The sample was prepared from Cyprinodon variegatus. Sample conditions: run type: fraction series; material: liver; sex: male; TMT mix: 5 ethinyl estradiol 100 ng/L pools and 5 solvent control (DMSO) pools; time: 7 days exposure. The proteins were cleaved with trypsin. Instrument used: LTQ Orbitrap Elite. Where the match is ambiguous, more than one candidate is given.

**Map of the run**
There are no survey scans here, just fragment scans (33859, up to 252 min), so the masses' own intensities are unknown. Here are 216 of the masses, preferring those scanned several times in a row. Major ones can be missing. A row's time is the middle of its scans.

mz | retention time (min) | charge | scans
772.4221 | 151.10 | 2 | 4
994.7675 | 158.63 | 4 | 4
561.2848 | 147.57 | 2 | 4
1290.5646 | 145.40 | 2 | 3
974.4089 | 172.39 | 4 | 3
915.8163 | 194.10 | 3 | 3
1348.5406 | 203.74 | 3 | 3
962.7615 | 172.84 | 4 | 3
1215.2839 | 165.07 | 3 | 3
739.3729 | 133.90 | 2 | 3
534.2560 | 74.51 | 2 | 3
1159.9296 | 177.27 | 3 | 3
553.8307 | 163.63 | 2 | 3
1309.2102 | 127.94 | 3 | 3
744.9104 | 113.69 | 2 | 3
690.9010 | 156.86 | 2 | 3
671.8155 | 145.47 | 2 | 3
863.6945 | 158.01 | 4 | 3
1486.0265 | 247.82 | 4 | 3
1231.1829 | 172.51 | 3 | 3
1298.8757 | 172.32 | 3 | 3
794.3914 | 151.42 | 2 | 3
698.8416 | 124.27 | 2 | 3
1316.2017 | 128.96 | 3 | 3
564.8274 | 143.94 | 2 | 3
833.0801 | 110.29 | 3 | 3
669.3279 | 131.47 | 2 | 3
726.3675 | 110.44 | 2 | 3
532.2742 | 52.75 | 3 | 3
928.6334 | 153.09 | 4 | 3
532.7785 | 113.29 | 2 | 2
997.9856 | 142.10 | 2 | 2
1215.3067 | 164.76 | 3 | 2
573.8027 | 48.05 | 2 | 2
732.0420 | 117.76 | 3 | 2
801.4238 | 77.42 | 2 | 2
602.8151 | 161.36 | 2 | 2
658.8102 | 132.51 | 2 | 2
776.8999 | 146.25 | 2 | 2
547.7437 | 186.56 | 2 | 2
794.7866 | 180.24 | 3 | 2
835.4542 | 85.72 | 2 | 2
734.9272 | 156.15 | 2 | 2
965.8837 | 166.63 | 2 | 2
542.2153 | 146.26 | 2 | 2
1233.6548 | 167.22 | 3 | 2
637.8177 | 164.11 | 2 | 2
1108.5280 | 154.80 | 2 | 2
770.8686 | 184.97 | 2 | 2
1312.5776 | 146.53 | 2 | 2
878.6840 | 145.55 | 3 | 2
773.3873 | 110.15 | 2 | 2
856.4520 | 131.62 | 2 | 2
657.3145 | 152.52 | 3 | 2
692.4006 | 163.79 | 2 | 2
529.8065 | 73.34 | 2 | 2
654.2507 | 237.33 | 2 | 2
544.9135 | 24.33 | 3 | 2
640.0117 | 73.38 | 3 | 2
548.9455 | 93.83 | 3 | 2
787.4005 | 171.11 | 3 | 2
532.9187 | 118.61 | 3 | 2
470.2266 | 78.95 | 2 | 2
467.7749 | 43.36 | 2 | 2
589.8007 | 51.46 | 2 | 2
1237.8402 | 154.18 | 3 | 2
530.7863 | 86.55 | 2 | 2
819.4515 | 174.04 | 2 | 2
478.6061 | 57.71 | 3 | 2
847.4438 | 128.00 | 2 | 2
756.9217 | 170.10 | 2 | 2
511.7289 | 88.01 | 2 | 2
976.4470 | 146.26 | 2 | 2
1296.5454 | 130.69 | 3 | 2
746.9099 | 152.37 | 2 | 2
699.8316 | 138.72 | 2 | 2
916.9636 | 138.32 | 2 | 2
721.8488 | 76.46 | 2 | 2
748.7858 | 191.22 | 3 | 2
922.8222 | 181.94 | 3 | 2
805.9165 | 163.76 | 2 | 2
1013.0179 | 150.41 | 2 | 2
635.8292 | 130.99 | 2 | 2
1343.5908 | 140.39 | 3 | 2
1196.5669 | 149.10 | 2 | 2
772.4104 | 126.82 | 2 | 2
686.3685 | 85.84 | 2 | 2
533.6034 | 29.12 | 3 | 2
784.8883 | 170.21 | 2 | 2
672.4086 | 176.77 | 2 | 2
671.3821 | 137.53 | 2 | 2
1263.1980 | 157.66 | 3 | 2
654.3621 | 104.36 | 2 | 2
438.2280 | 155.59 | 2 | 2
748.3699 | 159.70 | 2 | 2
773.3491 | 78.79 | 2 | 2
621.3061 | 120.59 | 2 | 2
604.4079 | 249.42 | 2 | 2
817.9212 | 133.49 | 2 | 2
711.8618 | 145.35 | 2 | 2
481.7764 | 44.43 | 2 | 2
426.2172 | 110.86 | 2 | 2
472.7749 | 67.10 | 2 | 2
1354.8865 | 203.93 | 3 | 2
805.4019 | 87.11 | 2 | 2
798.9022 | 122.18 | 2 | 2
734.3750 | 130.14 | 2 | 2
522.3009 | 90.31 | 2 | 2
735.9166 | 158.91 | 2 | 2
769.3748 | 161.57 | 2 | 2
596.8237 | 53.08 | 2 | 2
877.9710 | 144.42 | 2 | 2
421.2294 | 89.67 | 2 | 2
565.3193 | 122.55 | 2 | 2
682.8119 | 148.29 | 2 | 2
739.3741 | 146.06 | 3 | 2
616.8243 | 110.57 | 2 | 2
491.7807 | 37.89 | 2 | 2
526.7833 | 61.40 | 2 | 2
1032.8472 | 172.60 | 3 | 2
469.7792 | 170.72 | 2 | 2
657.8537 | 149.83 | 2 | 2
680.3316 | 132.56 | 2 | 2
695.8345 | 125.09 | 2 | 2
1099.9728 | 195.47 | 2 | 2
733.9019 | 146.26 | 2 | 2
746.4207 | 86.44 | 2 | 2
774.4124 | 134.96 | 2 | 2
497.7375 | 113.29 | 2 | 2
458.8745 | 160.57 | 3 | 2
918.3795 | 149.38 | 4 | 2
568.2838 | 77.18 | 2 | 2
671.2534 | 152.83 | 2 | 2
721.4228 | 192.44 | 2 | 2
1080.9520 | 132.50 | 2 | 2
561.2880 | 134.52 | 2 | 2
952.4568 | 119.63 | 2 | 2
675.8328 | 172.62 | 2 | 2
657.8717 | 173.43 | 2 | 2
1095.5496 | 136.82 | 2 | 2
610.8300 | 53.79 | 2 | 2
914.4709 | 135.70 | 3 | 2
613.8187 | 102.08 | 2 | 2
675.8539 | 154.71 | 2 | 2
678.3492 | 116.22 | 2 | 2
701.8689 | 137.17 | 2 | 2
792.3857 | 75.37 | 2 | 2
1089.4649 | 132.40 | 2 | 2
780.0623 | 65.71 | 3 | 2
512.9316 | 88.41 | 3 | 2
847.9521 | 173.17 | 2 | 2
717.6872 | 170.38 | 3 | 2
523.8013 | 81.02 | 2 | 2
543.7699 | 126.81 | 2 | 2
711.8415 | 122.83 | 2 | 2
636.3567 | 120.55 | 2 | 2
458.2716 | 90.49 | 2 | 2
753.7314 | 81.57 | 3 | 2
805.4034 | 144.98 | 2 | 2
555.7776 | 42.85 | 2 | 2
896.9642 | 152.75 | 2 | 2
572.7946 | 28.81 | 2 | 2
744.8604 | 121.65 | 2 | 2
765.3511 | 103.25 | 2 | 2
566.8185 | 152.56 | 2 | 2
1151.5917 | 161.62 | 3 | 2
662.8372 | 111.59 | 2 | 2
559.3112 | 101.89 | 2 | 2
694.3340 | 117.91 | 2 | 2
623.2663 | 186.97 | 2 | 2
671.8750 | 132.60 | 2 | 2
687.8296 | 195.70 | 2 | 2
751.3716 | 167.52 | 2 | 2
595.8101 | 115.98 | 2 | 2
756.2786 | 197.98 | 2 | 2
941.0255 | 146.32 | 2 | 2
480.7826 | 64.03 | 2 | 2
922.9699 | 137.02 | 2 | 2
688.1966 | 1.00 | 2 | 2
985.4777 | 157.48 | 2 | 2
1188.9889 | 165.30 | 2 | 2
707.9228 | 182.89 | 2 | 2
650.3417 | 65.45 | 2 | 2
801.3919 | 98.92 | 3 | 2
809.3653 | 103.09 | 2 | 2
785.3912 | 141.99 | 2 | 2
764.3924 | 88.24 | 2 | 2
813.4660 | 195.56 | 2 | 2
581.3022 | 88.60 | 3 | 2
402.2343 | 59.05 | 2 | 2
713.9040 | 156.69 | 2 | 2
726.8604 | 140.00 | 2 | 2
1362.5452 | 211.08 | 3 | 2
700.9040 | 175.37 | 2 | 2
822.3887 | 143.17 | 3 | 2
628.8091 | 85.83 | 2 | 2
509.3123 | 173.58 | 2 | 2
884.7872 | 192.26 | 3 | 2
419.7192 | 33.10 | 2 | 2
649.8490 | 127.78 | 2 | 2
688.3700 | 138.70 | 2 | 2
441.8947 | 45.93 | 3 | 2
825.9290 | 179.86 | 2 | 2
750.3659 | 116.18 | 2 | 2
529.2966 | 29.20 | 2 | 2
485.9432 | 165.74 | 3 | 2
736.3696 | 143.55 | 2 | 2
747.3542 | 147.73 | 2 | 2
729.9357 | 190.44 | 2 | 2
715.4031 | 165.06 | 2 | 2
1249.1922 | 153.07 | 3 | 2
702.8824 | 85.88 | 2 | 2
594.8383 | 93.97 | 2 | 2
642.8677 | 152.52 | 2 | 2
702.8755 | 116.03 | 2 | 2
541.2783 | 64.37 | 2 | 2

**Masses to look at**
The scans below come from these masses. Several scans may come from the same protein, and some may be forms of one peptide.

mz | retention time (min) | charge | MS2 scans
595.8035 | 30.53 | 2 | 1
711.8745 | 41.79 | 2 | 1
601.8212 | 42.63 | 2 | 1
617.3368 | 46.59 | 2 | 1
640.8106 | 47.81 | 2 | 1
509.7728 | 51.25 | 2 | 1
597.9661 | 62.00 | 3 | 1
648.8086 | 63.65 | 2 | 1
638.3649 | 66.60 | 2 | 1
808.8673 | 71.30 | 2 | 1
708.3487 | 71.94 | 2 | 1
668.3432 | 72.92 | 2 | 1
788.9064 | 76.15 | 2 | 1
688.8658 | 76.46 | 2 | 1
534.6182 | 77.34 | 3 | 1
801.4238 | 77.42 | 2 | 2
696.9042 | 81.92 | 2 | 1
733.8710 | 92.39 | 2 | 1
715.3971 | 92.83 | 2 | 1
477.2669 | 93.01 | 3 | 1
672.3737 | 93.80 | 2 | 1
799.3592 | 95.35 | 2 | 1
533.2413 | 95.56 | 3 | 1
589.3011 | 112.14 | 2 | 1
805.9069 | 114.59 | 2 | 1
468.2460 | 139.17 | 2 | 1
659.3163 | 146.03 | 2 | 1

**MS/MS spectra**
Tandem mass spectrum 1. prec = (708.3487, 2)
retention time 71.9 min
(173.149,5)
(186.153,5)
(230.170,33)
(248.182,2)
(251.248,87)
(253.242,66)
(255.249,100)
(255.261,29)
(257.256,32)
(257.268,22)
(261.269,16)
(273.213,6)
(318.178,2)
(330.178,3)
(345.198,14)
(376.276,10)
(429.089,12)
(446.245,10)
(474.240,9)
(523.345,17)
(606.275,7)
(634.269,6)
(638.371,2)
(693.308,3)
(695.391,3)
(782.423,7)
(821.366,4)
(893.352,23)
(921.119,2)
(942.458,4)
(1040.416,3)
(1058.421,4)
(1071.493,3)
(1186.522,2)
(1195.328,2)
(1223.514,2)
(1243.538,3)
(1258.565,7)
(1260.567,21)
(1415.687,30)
Candidates:
* [TMT6plex]-DEC[Carbamidomethyl]SGDFK[TMT6plex] 99%
Protein: Annexin (A0A3Q2CQ09)
Annotation:
376.276: y1
523.345: y2
638.371: y3
695.391: y4
782.423: y5
942.458: y6
1071.493: y7
345.198: b1
474.240: b2
634.269: b3
893.352: b6
1040.416: b7
446.245: a2
606.275: a3
1415.687: p
230.170: tag ion

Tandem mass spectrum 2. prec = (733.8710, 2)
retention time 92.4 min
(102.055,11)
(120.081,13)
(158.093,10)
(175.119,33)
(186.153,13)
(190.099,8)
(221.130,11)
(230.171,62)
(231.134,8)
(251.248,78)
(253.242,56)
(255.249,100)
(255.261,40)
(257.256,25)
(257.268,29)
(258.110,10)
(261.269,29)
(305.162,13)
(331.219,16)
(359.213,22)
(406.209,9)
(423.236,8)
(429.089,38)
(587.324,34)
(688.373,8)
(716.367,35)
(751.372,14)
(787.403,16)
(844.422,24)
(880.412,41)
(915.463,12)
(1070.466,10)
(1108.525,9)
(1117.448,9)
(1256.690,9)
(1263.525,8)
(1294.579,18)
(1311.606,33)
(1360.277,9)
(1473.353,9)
Candidates:
* [TMT6plex]-ELDEAGAETFR 99%
Protein: Heat shock 70 kDa protein 14 (A0A3Q2CFK8)
Annotation:
175.119: y1
423.236: y3
751.372: y7
880.412: y8
1108.525: y10
359.213: b1
587.324: b3
716.367: b4
787.403: b5
844.422: b6
915.463: b7
158.093: y1-NH3
305.162: y2-NH3
406.209: y3-NH3
331.219: a1
688.373: a4
258.110: int EAG
102.055: E immonium
120.081: F immonium
230.171: tag ion

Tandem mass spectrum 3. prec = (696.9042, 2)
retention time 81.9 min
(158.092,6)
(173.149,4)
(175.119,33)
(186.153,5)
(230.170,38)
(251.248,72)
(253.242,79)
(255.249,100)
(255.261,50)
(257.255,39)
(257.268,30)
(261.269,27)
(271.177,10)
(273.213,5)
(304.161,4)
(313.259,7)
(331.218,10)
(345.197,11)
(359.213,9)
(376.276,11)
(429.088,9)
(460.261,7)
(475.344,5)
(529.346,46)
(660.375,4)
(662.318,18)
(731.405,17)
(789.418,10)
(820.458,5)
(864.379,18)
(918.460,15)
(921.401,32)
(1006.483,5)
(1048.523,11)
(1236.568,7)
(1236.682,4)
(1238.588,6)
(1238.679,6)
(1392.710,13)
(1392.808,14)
Candidates:
* [TMT6plex]-ETLSEEVK[TMT6plex] 90%
Protein: Protein phosphatase 1 regulatory subunit 21 (A0A3Q2CLG7)
Annotation:
376.276: y1
475.344: y2
820.458: y5
359.213: b1
460.261: b2
660.375: b4
789.418: b5
918.460: b6
331.218: a1
230.170: tag ion

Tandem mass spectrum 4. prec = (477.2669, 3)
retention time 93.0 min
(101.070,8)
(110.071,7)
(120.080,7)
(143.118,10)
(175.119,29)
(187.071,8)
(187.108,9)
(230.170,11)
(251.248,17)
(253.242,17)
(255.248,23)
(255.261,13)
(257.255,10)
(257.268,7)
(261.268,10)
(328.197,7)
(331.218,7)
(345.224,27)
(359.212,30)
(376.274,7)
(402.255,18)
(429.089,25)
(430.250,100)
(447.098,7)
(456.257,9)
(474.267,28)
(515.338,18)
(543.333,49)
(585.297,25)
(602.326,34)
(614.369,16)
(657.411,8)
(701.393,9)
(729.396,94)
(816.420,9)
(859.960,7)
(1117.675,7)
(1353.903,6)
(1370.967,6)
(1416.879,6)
Candidates:
* [TMT6plex]-EAIADVQEGIR 99%
Protein: Adenylate kinase 2, mitochondrial (AK2, A0A3Q2DCP3)
Annotation:
175.119: y1
345.224: y3
474.267: y4
602.326: y5
701.393: y6
816.420: y7
359.212: b1
430.250: b2
543.333: b3
614.369: b4
729.396: b5
328.197: y3-NH3
456.257: y4-H2O
585.297: y5-NH3
331.218: a1
402.255: a2
515.338: a3
187.071: int AD
101.070: Q immonium
230.170: tag ion

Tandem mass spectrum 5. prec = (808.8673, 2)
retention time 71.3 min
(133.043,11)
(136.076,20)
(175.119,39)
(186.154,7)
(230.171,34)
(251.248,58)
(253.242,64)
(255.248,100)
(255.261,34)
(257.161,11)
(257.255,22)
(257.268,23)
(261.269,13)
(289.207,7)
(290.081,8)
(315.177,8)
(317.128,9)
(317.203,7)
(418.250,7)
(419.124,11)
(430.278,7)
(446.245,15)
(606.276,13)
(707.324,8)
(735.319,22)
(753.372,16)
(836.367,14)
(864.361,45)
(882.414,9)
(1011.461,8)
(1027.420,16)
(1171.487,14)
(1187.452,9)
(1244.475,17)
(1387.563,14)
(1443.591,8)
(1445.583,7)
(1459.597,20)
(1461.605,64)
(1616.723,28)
Candidates:
* [TMT6plex]-SEC[Carbamidomethyl]EEYC[Carbamidomethyl]GVVR 99%
Protein: Protein AMBP (A0A3Q2E1V6)
Annotation:
175.119: y1
430.278: y4
753.372: y6
882.414: y7
1011.461: y8
1171.487: y9
317.203: b1
446.245: b2
606.276: b3
735.319: b4
864.361: b5
1027.420: b6
1187.452: b7
1244.475: b8
257.161: y2-NH3
289.207: a1
418.250: a2
707.324: a4
836.367: a5
1616.723: p
317.128: int C[Carbamidomethyl]GV
419.124: int EC[Carbamidomethyl]E
133.043: C(cam) immonium
136.076: Y immonium
230.171: tag ion

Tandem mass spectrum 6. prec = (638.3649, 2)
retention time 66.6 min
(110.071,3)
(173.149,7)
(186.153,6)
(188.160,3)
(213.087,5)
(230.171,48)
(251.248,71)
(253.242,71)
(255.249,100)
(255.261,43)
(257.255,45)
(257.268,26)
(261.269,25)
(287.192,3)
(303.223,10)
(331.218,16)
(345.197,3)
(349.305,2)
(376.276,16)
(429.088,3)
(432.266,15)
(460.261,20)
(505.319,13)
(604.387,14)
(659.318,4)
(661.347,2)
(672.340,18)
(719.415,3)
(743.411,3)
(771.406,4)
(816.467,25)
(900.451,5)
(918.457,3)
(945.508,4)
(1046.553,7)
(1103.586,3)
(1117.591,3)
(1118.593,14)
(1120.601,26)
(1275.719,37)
Candidates:
* [TMT6plex]-TEPDVEK[TMT6plex] 99%
Protein: NADH dehydrogenase [ubiquinone] 1 alpha subcomplex subunit 5 (A0A3Q2D9L7)
Annotation:
376.276: y1
505.319: y2
604.387: y3
719.415: y4
816.467: y5
945.508: y6
331.218: b1
460.261: b2
672.340: b4
771.406: b5
900.451: b6
303.223: a1
432.266: a2
743.411: a5
1275.719: p
230.171: tag ion

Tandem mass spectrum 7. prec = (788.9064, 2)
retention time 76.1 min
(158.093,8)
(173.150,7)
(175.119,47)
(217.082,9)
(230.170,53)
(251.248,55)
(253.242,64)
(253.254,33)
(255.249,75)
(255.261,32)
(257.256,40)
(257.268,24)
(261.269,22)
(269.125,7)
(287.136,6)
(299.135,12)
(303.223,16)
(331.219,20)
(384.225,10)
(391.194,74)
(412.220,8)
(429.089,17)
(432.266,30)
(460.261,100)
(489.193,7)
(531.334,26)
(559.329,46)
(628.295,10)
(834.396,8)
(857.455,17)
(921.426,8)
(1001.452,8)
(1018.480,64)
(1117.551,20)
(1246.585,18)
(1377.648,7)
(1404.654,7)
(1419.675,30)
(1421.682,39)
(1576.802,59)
Candidates:
* [TMT6plex]-TEVPSGGLTDSER 99%
Protein: FAS-associated death domain protein-like (A0A3Q2CZW9)
Annotation:
175.119: y1
391.194: y3
834.396: y8
921.426: y9
1018.480: y10
1117.551: y11
1246.585: y12
331.219: b1
460.261: b2
559.329: b3
857.455: b7
158.093: y1-NH3
287.136: y2-NH3
489.193: y4-NH3
1001.452: y10-NH3
303.223: a1
432.266: a2
531.334: a3
1576.802: p
217.082: int TD
299.135: int PSGG
412.220: int PSGGL
230.170: tag ion

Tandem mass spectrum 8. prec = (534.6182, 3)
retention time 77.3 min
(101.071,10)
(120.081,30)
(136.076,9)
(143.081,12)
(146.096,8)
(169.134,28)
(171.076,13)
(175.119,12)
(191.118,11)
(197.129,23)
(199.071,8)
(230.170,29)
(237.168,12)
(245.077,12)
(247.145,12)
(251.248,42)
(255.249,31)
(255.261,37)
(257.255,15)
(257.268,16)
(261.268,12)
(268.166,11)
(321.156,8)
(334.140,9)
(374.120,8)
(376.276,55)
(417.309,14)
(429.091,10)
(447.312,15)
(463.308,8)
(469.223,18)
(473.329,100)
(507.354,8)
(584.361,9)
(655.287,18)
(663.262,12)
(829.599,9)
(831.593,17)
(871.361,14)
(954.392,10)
Candidates:
* FADEEAPVAAQPK[TMT6plex] 70%
* another sequence or form 30%
Protein: Dolichyl-diphosphooligosaccharide--protein glycosyltransferase subunit 2 (A0A3Q2C847), if the peptide is right
Annotation:
376.276: y1
473.329: y2
237.168: y2 2+
334.140: b3
663.262: b6
584.361: y3-NH3
191.118: a2
268.166: int APV
374.120: int DEE
101.071: Q immonium
120.081: F immonium
230.170: tag ion

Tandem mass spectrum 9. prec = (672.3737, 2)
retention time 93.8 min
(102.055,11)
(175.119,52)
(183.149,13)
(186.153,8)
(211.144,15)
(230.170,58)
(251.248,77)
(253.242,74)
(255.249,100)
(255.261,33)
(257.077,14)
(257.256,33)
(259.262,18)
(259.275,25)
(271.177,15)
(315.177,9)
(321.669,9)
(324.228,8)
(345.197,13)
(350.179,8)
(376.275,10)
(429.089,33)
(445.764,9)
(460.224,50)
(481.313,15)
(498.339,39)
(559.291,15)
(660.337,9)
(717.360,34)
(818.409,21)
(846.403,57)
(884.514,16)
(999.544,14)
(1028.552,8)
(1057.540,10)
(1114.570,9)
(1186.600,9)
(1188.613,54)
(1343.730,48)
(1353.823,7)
Candidates:
* [TMT6plex]-DDVTGEPLIR 99%
Protein: Adenylate kinase 2, mitochondrial (AK2, A0A3Q2DCP3)
Annotation:
175.119: y1
498.339: y4
884.514: y8
999.544: y9
345.197: b1
460.224: b2
559.291: b3
660.337: b4
717.360: b5
846.403: b6
271.177: y2-NH3
481.313: y4-NH3
818.409: a6
1343.730: p
324.228: int PLI
102.055: E immonium
230.170: tag ion

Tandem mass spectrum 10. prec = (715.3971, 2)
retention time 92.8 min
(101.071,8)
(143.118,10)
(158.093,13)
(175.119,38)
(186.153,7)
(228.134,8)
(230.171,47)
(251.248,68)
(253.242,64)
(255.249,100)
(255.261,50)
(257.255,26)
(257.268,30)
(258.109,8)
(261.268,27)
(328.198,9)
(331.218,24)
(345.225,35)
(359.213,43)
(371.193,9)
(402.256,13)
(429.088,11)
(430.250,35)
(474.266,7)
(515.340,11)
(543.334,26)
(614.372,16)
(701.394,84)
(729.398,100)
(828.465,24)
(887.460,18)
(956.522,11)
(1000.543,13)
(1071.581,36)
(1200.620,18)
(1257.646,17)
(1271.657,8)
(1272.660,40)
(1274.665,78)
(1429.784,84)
Same neutral mass as scan 4, at another charge and at about the same time. Shared peaks include scan 4's b2, b3, b4, b5, y1, y3, y4 and y6.
Candidates:
* [TMT6plex]-EAIADVQEGIR 99%
Protein: Adenylate kinase 2, mitochondrial (AK2, A0A3Q2DCP3)
Annotation:
175.119: y1
345.225: y3
474.266: y4
701.394: y6
887.460: y8
1000.543: y9
1071.581: y10
359.213: b1
430.250: b2
543.334: b3
614.372: b4
729.398: b5
828.465: b6
956.522: b7
158.093: y1-NH3
328.198: y3-NH3
331.218: a1
402.256: a2
515.340: a3
1429.784: p
228.134: int VQ
258.109: int QE
371.193: int AIAD
101.071: Q immonium
230.171: tag ion

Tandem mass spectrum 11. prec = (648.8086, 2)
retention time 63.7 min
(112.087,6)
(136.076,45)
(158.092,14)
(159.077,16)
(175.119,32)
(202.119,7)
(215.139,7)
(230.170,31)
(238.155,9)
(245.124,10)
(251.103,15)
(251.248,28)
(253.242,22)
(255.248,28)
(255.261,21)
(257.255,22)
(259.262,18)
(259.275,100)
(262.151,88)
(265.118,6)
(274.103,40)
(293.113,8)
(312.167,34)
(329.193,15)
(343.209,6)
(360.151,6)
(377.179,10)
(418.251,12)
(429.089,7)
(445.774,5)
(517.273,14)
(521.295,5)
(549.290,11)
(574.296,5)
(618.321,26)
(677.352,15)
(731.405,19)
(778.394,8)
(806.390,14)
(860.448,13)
Candidates:
* TGDYELTSTPGR 99%
Protein: Protein AMBP (A0A3Q2E1V6)
Annotation:
175.119: y1
329.193: y3
517.273: y5
618.321: y6
731.405: y7
860.448: y8
159.077: b2
274.103: b3
158.092: y1-NH3
312.167: y3-NH3
112.087: R-NH3 immonium
136.076: Y immonium

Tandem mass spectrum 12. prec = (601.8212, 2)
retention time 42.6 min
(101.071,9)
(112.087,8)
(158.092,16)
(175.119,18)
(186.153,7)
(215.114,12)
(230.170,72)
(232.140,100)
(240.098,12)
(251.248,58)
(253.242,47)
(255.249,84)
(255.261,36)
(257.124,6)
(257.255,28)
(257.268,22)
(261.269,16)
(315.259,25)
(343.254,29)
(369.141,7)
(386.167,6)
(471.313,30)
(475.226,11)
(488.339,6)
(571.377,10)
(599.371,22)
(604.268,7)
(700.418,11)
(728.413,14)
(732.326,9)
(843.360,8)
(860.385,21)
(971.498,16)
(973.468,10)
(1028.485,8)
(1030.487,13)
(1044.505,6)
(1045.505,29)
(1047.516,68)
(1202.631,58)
Candidates:
* [TMT6plex]-IQQEQDGR 99%
Protein: Dehydrogenase/reductase (SDR family) member 1 (A0A3Q2CI36)
Annotation:
175.119: y1
232.140: y2
475.226: y4
604.268: y5
732.326: y6
860.385: y7
343.254: b1
471.313: b2
599.371: b3
728.413: b4
971.498: b6
158.092: y1-NH3
215.114: y2-NH3
843.360: y7-NH3
315.259: a1
571.377: a3
700.418: a4
1202.631: p
386.167: int QQE
101.071: Q immonium
112.087: R-NH3 immonium
230.170: tag ion

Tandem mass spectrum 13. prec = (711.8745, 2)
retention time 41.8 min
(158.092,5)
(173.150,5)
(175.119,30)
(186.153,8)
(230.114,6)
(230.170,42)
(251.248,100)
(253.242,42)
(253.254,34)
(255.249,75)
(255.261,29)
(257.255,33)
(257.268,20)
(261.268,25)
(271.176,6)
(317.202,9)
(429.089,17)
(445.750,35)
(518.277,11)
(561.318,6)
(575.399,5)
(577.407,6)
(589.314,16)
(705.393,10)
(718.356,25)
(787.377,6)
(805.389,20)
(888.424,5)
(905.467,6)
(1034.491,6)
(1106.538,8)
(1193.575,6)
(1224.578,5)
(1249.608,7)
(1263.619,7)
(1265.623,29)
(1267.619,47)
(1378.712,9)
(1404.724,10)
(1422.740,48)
Candidates:
* [TMT6plex]-SSNAESTQTIR 99%
Protein: chymotrypsin (A0A3Q2C965)
Annotation:
175.119: y1
705.393: y6
905.467: y8
1106.538: y10
317.202: b1
518.277: b3
589.314: b4
718.356: b5
805.389: b6
1034.491: b8
158.092: y1-NH3
271.176: y2-NH3
787.377: b6-H2O
888.424: b7-H2O
561.318: a4
1422.740: p
230.170: tag ion

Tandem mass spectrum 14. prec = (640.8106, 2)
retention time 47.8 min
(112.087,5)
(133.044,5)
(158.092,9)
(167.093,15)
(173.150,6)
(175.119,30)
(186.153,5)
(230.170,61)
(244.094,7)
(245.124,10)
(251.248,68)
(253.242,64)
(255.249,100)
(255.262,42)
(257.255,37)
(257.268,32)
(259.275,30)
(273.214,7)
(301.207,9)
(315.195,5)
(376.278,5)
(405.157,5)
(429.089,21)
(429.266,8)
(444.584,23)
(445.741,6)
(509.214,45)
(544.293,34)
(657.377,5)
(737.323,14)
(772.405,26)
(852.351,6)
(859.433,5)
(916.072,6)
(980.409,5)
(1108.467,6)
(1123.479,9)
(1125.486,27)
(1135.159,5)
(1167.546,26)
Candidates:
* [TMT6plex]-AQDIDSC[Carbamidomethyl]SR 99%
Protein: NBAS subunit of NRZ tethering complex (A0A3Q2GPW6)
Annotation:
175.119: y1
509.214: y4
737.323: y6
852.351: y7
980.409: y8
301.207: b1
429.266: b2
544.293: b3
657.377: b4
772.405: b5
859.433: b6
158.092: y1-NH3
245.124: y2-NH3
405.157: y3-NH3
273.214: a1
112.087: R-NH3 immonium
133.044: C(cam) immonium
230.170: tag ion

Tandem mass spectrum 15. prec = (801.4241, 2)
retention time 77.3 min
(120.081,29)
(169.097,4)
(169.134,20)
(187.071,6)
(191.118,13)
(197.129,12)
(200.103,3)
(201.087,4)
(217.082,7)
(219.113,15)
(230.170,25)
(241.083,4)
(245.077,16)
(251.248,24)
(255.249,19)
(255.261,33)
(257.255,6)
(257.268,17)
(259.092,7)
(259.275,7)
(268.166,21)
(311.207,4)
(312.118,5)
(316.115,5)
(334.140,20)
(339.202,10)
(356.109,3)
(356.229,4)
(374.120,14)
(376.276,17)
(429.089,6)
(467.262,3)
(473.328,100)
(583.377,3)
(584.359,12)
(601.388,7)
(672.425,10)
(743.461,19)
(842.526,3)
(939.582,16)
Candidates:
* FADEEAPVAAQPK[TMT6plex] 99%
Protein: Dolichyl-diphosphooligosaccharide--protein glycosyltransferase subunit 2 (A0A3Q2C847)
Annotation:
376.276: y1
473.328: y2
601.388: y3
672.425: y4
743.461: y5
842.526: y6
939.582: y7
219.113: b2
334.140: b3
583.377: y3-H2O
584.359: y3-NH3
191.118: a2
169.097: int AP
169.134: int PV-CO
187.071: int AD
197.129: int PV
200.103: int AQ
201.087: int EA
217.082: int DE-CO
241.083: int EE-H2O
245.077: int DE
259.092: int EE
268.166: int APV
316.115: int ADE
339.202: int APVA
356.109: int DEE-H2O
374.120: int DEE
467.262: int PVAAQ
120.081: F immonium
230.170: tag ion

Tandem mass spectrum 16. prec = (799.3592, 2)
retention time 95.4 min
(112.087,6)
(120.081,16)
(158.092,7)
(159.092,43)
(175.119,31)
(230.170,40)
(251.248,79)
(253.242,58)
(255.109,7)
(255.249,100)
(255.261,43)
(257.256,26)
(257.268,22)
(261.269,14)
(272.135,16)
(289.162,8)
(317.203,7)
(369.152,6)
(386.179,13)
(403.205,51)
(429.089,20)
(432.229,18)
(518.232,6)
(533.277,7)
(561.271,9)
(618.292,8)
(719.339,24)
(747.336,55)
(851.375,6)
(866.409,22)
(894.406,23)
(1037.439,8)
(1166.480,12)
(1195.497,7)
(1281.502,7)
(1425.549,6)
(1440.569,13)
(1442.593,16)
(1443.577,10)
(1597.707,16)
Candidates:
* [TMT6plex]-SDEGEFWDNNR 99%
Protein: Protein phosphatase 1 regulatory subunit 3G (A0A3Q2CMW1)
Annotation:
175.119: y1
289.162: y2
403.205: y3
518.232: y4
851.375: y6
1037.439: y8
1166.480: y9
1281.502: y10
317.203: b1
432.229: b2
561.271: b3
618.292: b4
747.336: b5
894.406: b6
1195.497: b8
158.092: y1-NH3
272.135: y2-NH3
386.179: y3-NH3
533.277: a3
719.339: a5
866.409: a6
1597.707: p
112.087: R-NH3 immonium
120.081: F immonium
159.092: W immonium
230.170: tag ion

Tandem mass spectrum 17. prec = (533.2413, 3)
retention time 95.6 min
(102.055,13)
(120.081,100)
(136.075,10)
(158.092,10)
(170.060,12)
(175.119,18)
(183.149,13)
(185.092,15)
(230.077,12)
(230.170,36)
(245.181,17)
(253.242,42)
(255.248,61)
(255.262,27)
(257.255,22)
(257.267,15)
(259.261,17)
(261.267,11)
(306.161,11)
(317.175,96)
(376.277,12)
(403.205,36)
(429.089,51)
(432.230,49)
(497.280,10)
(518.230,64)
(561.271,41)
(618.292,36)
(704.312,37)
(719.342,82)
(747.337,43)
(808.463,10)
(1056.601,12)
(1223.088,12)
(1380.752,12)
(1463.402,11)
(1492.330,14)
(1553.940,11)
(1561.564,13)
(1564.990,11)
Same neutral mass as scan 16, in a different charge state and at about the same time. Shared peaks include that scan's b2, b3, b4, b5, y1, y3 and y4.
Candidates:
* [TMT6plex]-SDEGEFWDNNR 99%
Protein: Protein phosphatase 1 regulatory subunit 3G (A0A3Q2CMW1)
Annotation:
175.119: y1
403.205: y3
518.230: y4
704.312: y5
432.230: b2
561.271: b3
618.292: b4
747.337: b5
158.092: y1-NH3
719.342: a5
102.055: E immonium
120.081: F immonium
230.170: tag ion

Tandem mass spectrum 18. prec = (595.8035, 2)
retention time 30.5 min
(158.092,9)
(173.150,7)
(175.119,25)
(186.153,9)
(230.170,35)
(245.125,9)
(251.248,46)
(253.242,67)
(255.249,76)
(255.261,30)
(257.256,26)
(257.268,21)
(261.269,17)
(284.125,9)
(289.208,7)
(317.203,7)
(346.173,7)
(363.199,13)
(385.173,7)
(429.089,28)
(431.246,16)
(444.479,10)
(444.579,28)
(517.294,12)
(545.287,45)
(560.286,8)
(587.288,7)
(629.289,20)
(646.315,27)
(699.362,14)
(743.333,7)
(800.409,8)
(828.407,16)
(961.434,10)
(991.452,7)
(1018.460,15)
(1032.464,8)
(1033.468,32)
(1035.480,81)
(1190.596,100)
Candidates:
* [TMT6plex]-SNNPGETSR 90%
Protein: Target of rapamycin complex subunit lst8 (A0A3Q2DGD0)
Annotation:
175.119: y1
363.199: y3
646.315: y6
317.203: b1
431.246: b2
545.287: b3
699.362: b5
828.407: b6
158.092: y1-NH3
245.125: y2-NH3
346.173: y3-NH3
629.289: y6-NH3
743.333: y7-NH3
289.208: a1
517.294: a3
800.409: a6
587.288: p-NH3 2+
1190.596: p
284.125: int PGE
385.173: int PGET
230.170: tag ion

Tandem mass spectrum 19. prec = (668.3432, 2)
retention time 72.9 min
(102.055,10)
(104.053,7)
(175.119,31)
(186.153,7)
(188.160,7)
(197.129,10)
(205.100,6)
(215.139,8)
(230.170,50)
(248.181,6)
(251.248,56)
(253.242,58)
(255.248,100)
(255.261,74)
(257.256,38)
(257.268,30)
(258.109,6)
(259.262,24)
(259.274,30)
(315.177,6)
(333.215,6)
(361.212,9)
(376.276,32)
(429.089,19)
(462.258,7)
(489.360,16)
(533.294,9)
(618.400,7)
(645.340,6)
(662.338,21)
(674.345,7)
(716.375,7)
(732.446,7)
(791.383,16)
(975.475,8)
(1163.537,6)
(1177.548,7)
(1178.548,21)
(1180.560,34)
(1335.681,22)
Candidates:
* [TMT6plex]-MTAEEQLER 90%
Protein: Pleckstrin homology domain containing, family A member 7a (A0A3Q2D2I8)
Annotation:
175.119: y1
674.345: y5
975.475: y8
361.212: b1
462.258: b2
533.294: b3
662.338: b4
791.383: b5
333.215: a1
1335.681: p
102.055: E immonium
104.053: M immonium
230.170: tag ion

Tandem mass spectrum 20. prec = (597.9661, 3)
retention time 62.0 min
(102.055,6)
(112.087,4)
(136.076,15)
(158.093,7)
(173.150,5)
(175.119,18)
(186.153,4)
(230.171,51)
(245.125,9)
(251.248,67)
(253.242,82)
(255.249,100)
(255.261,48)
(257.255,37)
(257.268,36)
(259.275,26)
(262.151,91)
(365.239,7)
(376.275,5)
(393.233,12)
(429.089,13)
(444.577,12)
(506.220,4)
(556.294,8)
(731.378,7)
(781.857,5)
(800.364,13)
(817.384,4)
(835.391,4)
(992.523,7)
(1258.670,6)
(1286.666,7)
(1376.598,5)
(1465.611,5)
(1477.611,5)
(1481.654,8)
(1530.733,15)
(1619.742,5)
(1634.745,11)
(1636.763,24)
Candidates:
* [TMT6plex]-YYEDK[TMT6plex]EEDSR 99%
Protein: Cytochrome c oxidase assembly factor 5 (A0A3Q2G155)
Annotation:
175.119: y1
262.151: y2
506.220: y4
992.523: y6
393.233: b1
556.294: b2
800.364: b4
1286.666: b6
1530.733: b8
158.093: y1-NH3
245.125: y2-NH3
365.239: a1
1258.670: a6
731.378: int EDK[TMT6plex]E
102.055: E immonium
112.087: R-NH3 immonium
136.076: Y immonium
230.171: tag ion

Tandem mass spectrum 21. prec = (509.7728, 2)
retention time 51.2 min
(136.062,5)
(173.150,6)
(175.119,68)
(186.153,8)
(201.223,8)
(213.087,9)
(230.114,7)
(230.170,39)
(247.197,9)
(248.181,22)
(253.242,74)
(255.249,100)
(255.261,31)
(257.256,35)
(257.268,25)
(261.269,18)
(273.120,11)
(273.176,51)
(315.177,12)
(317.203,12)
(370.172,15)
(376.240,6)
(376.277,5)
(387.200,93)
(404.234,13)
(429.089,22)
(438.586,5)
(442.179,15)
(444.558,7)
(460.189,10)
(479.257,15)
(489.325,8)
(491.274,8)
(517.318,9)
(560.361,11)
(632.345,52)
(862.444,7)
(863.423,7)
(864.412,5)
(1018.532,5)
Candidates:
* [TMT6plex]-SSLDPDR 45%
* another sequence or form 55%
Protein: Protein phosphatase 1 regulatory subunit 3G (A0A3Q2CMW1), if the peptide is right
Annotation:
175.119: y1
387.200: y3
317.203: b1
404.234: b2
517.318: b3
632.345: b4
273.120: y2-NH3
370.172: y3-NH3
376.240: a2
489.325: a3
1018.532: p
230.170: tag ion

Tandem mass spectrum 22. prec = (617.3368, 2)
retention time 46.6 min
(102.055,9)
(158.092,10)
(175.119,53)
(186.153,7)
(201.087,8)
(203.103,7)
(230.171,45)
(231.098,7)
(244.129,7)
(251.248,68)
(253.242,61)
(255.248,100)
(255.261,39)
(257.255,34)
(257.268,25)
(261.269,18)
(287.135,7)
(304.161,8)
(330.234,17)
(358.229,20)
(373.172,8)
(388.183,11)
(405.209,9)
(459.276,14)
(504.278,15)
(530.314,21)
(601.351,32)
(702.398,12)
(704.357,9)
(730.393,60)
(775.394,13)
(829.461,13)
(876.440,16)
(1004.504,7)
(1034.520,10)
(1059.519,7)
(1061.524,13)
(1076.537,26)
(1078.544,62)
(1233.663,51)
Candidates:
* [TMT6plex]-QTAAEVTER 99%
Protein: Dehydrogenase/reductase (SDR family) member 1 (A0A3Q2CI36)
Annotation:
175.119: y1
304.161: y2
405.209: y3
504.278: y4
704.357: y6
775.394: y7
876.440: y8
358.229: b1
459.276: b2
530.314: b3
601.351: b4
730.393: b5
829.461: b6
158.092: y1-NH3
287.135: y2-NH3
388.183: y3-NH3
244.129: y4-NH3 2+
330.234: a1
702.398: a5
1233.663: p
373.172: int TAAE
102.055: E immonium
230.171: tag ion

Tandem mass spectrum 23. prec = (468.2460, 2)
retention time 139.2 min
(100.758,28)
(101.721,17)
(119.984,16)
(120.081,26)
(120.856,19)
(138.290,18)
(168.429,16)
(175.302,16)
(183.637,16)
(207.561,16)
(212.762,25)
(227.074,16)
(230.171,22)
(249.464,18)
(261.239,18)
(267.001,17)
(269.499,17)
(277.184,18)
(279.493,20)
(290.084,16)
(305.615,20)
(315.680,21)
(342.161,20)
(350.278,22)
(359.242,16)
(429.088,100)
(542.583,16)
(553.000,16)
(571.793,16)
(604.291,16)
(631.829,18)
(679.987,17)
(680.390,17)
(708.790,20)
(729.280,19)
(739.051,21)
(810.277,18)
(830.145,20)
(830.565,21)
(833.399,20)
Candidates: none found

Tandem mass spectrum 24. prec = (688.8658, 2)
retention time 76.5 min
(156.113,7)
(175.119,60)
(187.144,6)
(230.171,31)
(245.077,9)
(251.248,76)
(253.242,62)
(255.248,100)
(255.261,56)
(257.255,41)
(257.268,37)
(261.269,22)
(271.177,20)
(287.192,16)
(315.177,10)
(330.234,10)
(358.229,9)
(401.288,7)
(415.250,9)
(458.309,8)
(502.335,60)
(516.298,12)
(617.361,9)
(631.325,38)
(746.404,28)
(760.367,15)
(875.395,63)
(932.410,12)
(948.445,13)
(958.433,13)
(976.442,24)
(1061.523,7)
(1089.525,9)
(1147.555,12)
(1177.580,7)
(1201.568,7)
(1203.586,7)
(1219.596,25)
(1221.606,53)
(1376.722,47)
Candidates:
* [TMT6plex]-GAGTDEDTLIR 99%
Protein: Annexin (A0A3Q2CQ09)
Annotation:
175.119: y1
401.288: y3
502.335: y4
617.361: y5
746.404: y6
287.192: b1
358.229: b2
415.250: b3
516.298: b4
631.325: b5
760.367: b6
875.395: b7
976.442: b8
1089.525: b9
271.177: y2-NH3
958.433: b8-H2O
330.234: a2
948.445: a8
1376.722: p
230.171: tag ion

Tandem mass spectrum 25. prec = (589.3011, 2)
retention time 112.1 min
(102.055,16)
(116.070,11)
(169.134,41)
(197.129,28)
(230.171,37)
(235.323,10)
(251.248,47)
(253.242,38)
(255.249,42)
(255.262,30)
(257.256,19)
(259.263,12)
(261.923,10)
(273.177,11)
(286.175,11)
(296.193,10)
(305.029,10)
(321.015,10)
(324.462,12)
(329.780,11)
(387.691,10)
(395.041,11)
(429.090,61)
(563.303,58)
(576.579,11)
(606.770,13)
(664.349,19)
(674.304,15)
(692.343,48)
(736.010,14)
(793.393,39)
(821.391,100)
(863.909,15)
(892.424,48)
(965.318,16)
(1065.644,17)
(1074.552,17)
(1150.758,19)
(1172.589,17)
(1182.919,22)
Candidates:
* [TMT6plex]-FADEEAPVA 95%
Protein: Dolichyl-diphosphooligosaccharide--protein glycosyltransferase subunit 2 (A0A3Q2C847)
Annotation:
286.175: y3
563.303: b3
692.343: b4
821.391: b5
892.424: b6
664.349: a4
793.393: a5
102.055: E immonium
230.171: tag ion

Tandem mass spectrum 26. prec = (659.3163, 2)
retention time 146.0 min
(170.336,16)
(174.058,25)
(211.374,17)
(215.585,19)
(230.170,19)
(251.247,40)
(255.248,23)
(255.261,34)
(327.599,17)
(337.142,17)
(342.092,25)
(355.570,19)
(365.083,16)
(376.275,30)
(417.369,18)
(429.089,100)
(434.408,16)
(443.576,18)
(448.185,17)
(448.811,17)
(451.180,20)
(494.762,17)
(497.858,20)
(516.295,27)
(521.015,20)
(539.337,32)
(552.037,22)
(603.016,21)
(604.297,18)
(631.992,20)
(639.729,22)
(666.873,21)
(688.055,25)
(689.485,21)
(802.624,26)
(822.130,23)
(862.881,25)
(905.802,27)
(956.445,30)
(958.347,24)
Candidates:
* [Acetyl]-MEDDVFYK[TMT6plex] 45%
* another sequence or form 55%
Protein: N6-Methyl-AMP deaminase (A0A3Q2CLY4), if the peptide is right
Annotation:
376.275: y1
539.337: y2
174.058: b1
230.170: tag ion

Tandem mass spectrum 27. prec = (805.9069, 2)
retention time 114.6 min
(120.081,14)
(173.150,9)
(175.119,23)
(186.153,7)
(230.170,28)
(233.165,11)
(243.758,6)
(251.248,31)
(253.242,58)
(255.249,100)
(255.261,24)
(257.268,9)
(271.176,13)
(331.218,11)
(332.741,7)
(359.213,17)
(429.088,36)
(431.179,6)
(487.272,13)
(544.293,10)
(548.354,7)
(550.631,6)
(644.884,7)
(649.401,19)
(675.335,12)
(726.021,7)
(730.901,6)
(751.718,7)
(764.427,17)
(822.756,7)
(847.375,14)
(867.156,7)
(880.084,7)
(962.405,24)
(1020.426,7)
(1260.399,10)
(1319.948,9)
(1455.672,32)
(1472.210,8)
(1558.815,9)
Candidates:
* [TMT6plex]-EQGMGDDTIFIR 99%
Protein: Protein AMBP (A0A3Q2E1V6)
Annotation:
175.119: y1
548.354: y4
649.401: y5
764.427: y6
359.213: b1
487.272: b2
544.293: b3
675.335: b4
847.375: b6
962.405: b7
271.176: y2-NH3
331.218: a1
120.081: F immonium
230.170: tag ion

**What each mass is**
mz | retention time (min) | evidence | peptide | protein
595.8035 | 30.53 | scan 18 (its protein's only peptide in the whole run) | [TMT6plex]-SNNPGETSR | Target of rapamycin complex subunit lst8 (A0A3Q2DGD0) (rests on one peptide)
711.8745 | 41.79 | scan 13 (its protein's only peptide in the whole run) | [TMT6plex]-SSNAESTQTIR | chymotrypsin (A0A3Q2C965) (rests on one peptide)
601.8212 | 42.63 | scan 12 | [TMT6plex]-IQQEQDGR | Dehydrogenase/reductase (SDR family) member 1 (A0A3Q2CI36)
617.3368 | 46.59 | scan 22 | [TMT6plex]-QTAAEVTER | Dehydrogenase/reductase (SDR family) member 1 (A0A3Q2CI36)
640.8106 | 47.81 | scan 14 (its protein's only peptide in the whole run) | [TMT6plex]-AQDIDSC[Carbamidomethyl]SR | NBAS subunit of NRZ tethering complex (A0A3Q2GPW6) (rests on one peptide)
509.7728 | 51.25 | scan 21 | [TMT6plex]-SSLDPDR (only a guess) | Protein phosphatase 1 regulatory subunit 3G (A0A3Q2CMW1), if the peptide is right
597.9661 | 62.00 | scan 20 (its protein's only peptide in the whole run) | [TMT6plex]-YYEDK[TMT6plex]EEDSR | Cytochrome c oxidase assembly factor 5 (A0A3Q2G155) (rests on one peptide)
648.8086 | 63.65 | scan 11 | TGDYELTSTPGR | Protein AMBP (A0A3Q2E1V6)
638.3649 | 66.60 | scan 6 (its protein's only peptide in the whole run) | [TMT6plex]-TEPDVEK[TMT6plex] | NADH dehydrogenase [ubiquinone] 1 alpha subcomplex subunit 5 (A0A3Q2D9L7) (rests on one peptide)
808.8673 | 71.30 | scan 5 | [TMT6plex]-SEC[Carbamidomethyl]EEYC[Carbamidomethyl]GVVR | Protein AMBP (A0A3Q2E1V6)
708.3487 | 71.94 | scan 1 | [TMT6plex]-DEC[Carbamidomethyl]SGDFK[TMT6plex] | Annexin (A0A3Q2CQ09)
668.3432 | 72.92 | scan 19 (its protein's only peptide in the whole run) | [TMT6plex]-MTAEEQLER | Pleckstrin homology domain containing, family A member 7a (A0A3Q2D2I8) (rests on one peptide)
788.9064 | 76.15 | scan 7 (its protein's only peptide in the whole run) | [TMT6plex]-TEVPSGGLTDSER | FAS-associated death domain protein-like (A0A3Q2CZW9) (rests on one peptide)
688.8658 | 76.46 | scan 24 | [TMT6plex]-GAGTDEDTLIR | Annexin (A0A3Q2CQ09)
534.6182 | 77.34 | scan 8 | FADEEAPVAAQPK[TMT6plex] (uncertain) | Dolichyl-diphosphooligosaccharide--protein glycosyltransferase subunit 2 (A0A3Q2C847), if the peptide is right
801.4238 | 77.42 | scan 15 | FADEEAPVAAQPK[TMT6plex] | Dolichyl-diphosphooligosaccharide--protein glycosyltransferase subunit 2 (A0A3Q2C847)
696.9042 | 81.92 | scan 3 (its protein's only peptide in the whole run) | [TMT6plex]-ETLSEEVK[TMT6plex] | Protein phosphatase 1 regulatory subunit 21 (A0A3Q2CLG7) (rests on one peptide)
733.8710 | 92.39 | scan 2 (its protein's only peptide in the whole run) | [TMT6plex]-ELDEAGAETFR | Heat shock 70 kDa protein 14 (A0A3Q2CFK8) (rests on one peptide)
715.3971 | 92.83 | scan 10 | [TMT6plex]-EAIADVQEGIR | AK2
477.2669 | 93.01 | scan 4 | [TMT6plex]-EAIADVQEGIR | AK2
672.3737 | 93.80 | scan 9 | [TMT6plex]-DDVTGEPLIR | AK2
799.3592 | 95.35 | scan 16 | [TMT6plex]-SDEGEFWDNNR | Protein phosphatase 1 regulatory subunit 3G (A0A3Q2CMW1)
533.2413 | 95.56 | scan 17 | [TMT6plex]-SDEGEFWDNNR | Protein phosphatase 1 regulatory subunit 3G (A0A3Q2CMW1)
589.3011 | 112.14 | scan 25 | [TMT6plex]-FADEEAPVA | Dolichyl-diphosphooligosaccharide--protein glycosyltransferase subunit 2 (A0A3Q2C847)
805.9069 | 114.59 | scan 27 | [TMT6plex]-EQGMGDDTIFIR | Protein AMBP (A0A3Q2E1V6)
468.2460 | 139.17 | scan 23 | not assigned | -
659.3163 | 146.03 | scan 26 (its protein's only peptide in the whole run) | [Acetyl]-MEDDVFYK[TMT6plex] (only a guess) | N6-Methyl-AMP deaminase (A0A3Q2CLY4), if the peptide is right (rests on one peptide)

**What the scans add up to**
- Scans 1 and 24: 2 peptides of Annexin (A0A3Q2CQ09). These scans cover residues 260-270 and 301-308 of its 316 residues.
- Scans 4, 9 and 10: 2 peptides of Adenylate kinase 2, mitochondrial (AK2, A0A3Q2DCP3). These scans cover residues 9-19 and 167-176 of its 243 residues.
- Scans 5, 11 and 27: 3 peptides of Protein AMBP (A0A3Q2E1V6). These scans cover residues 96-107, 172-183 and 336-346 of its 354 residues.
- Scans 12 and 22: 2 peptides of Dehydrogenase/reductase (SDR family) member 1 (A0A3Q2CI36). These scans cover residues 44-52 and 76-83 of its 296 residues.
- Scans 15 and 25: 2 peptides of Dolichyl-diphosphooligosaccharide--protein glycosyltransferase subunit 2 (A0A3Q2C847). These scans cover residues 507-519 of its 633 residues. Scan 8 may belong here too.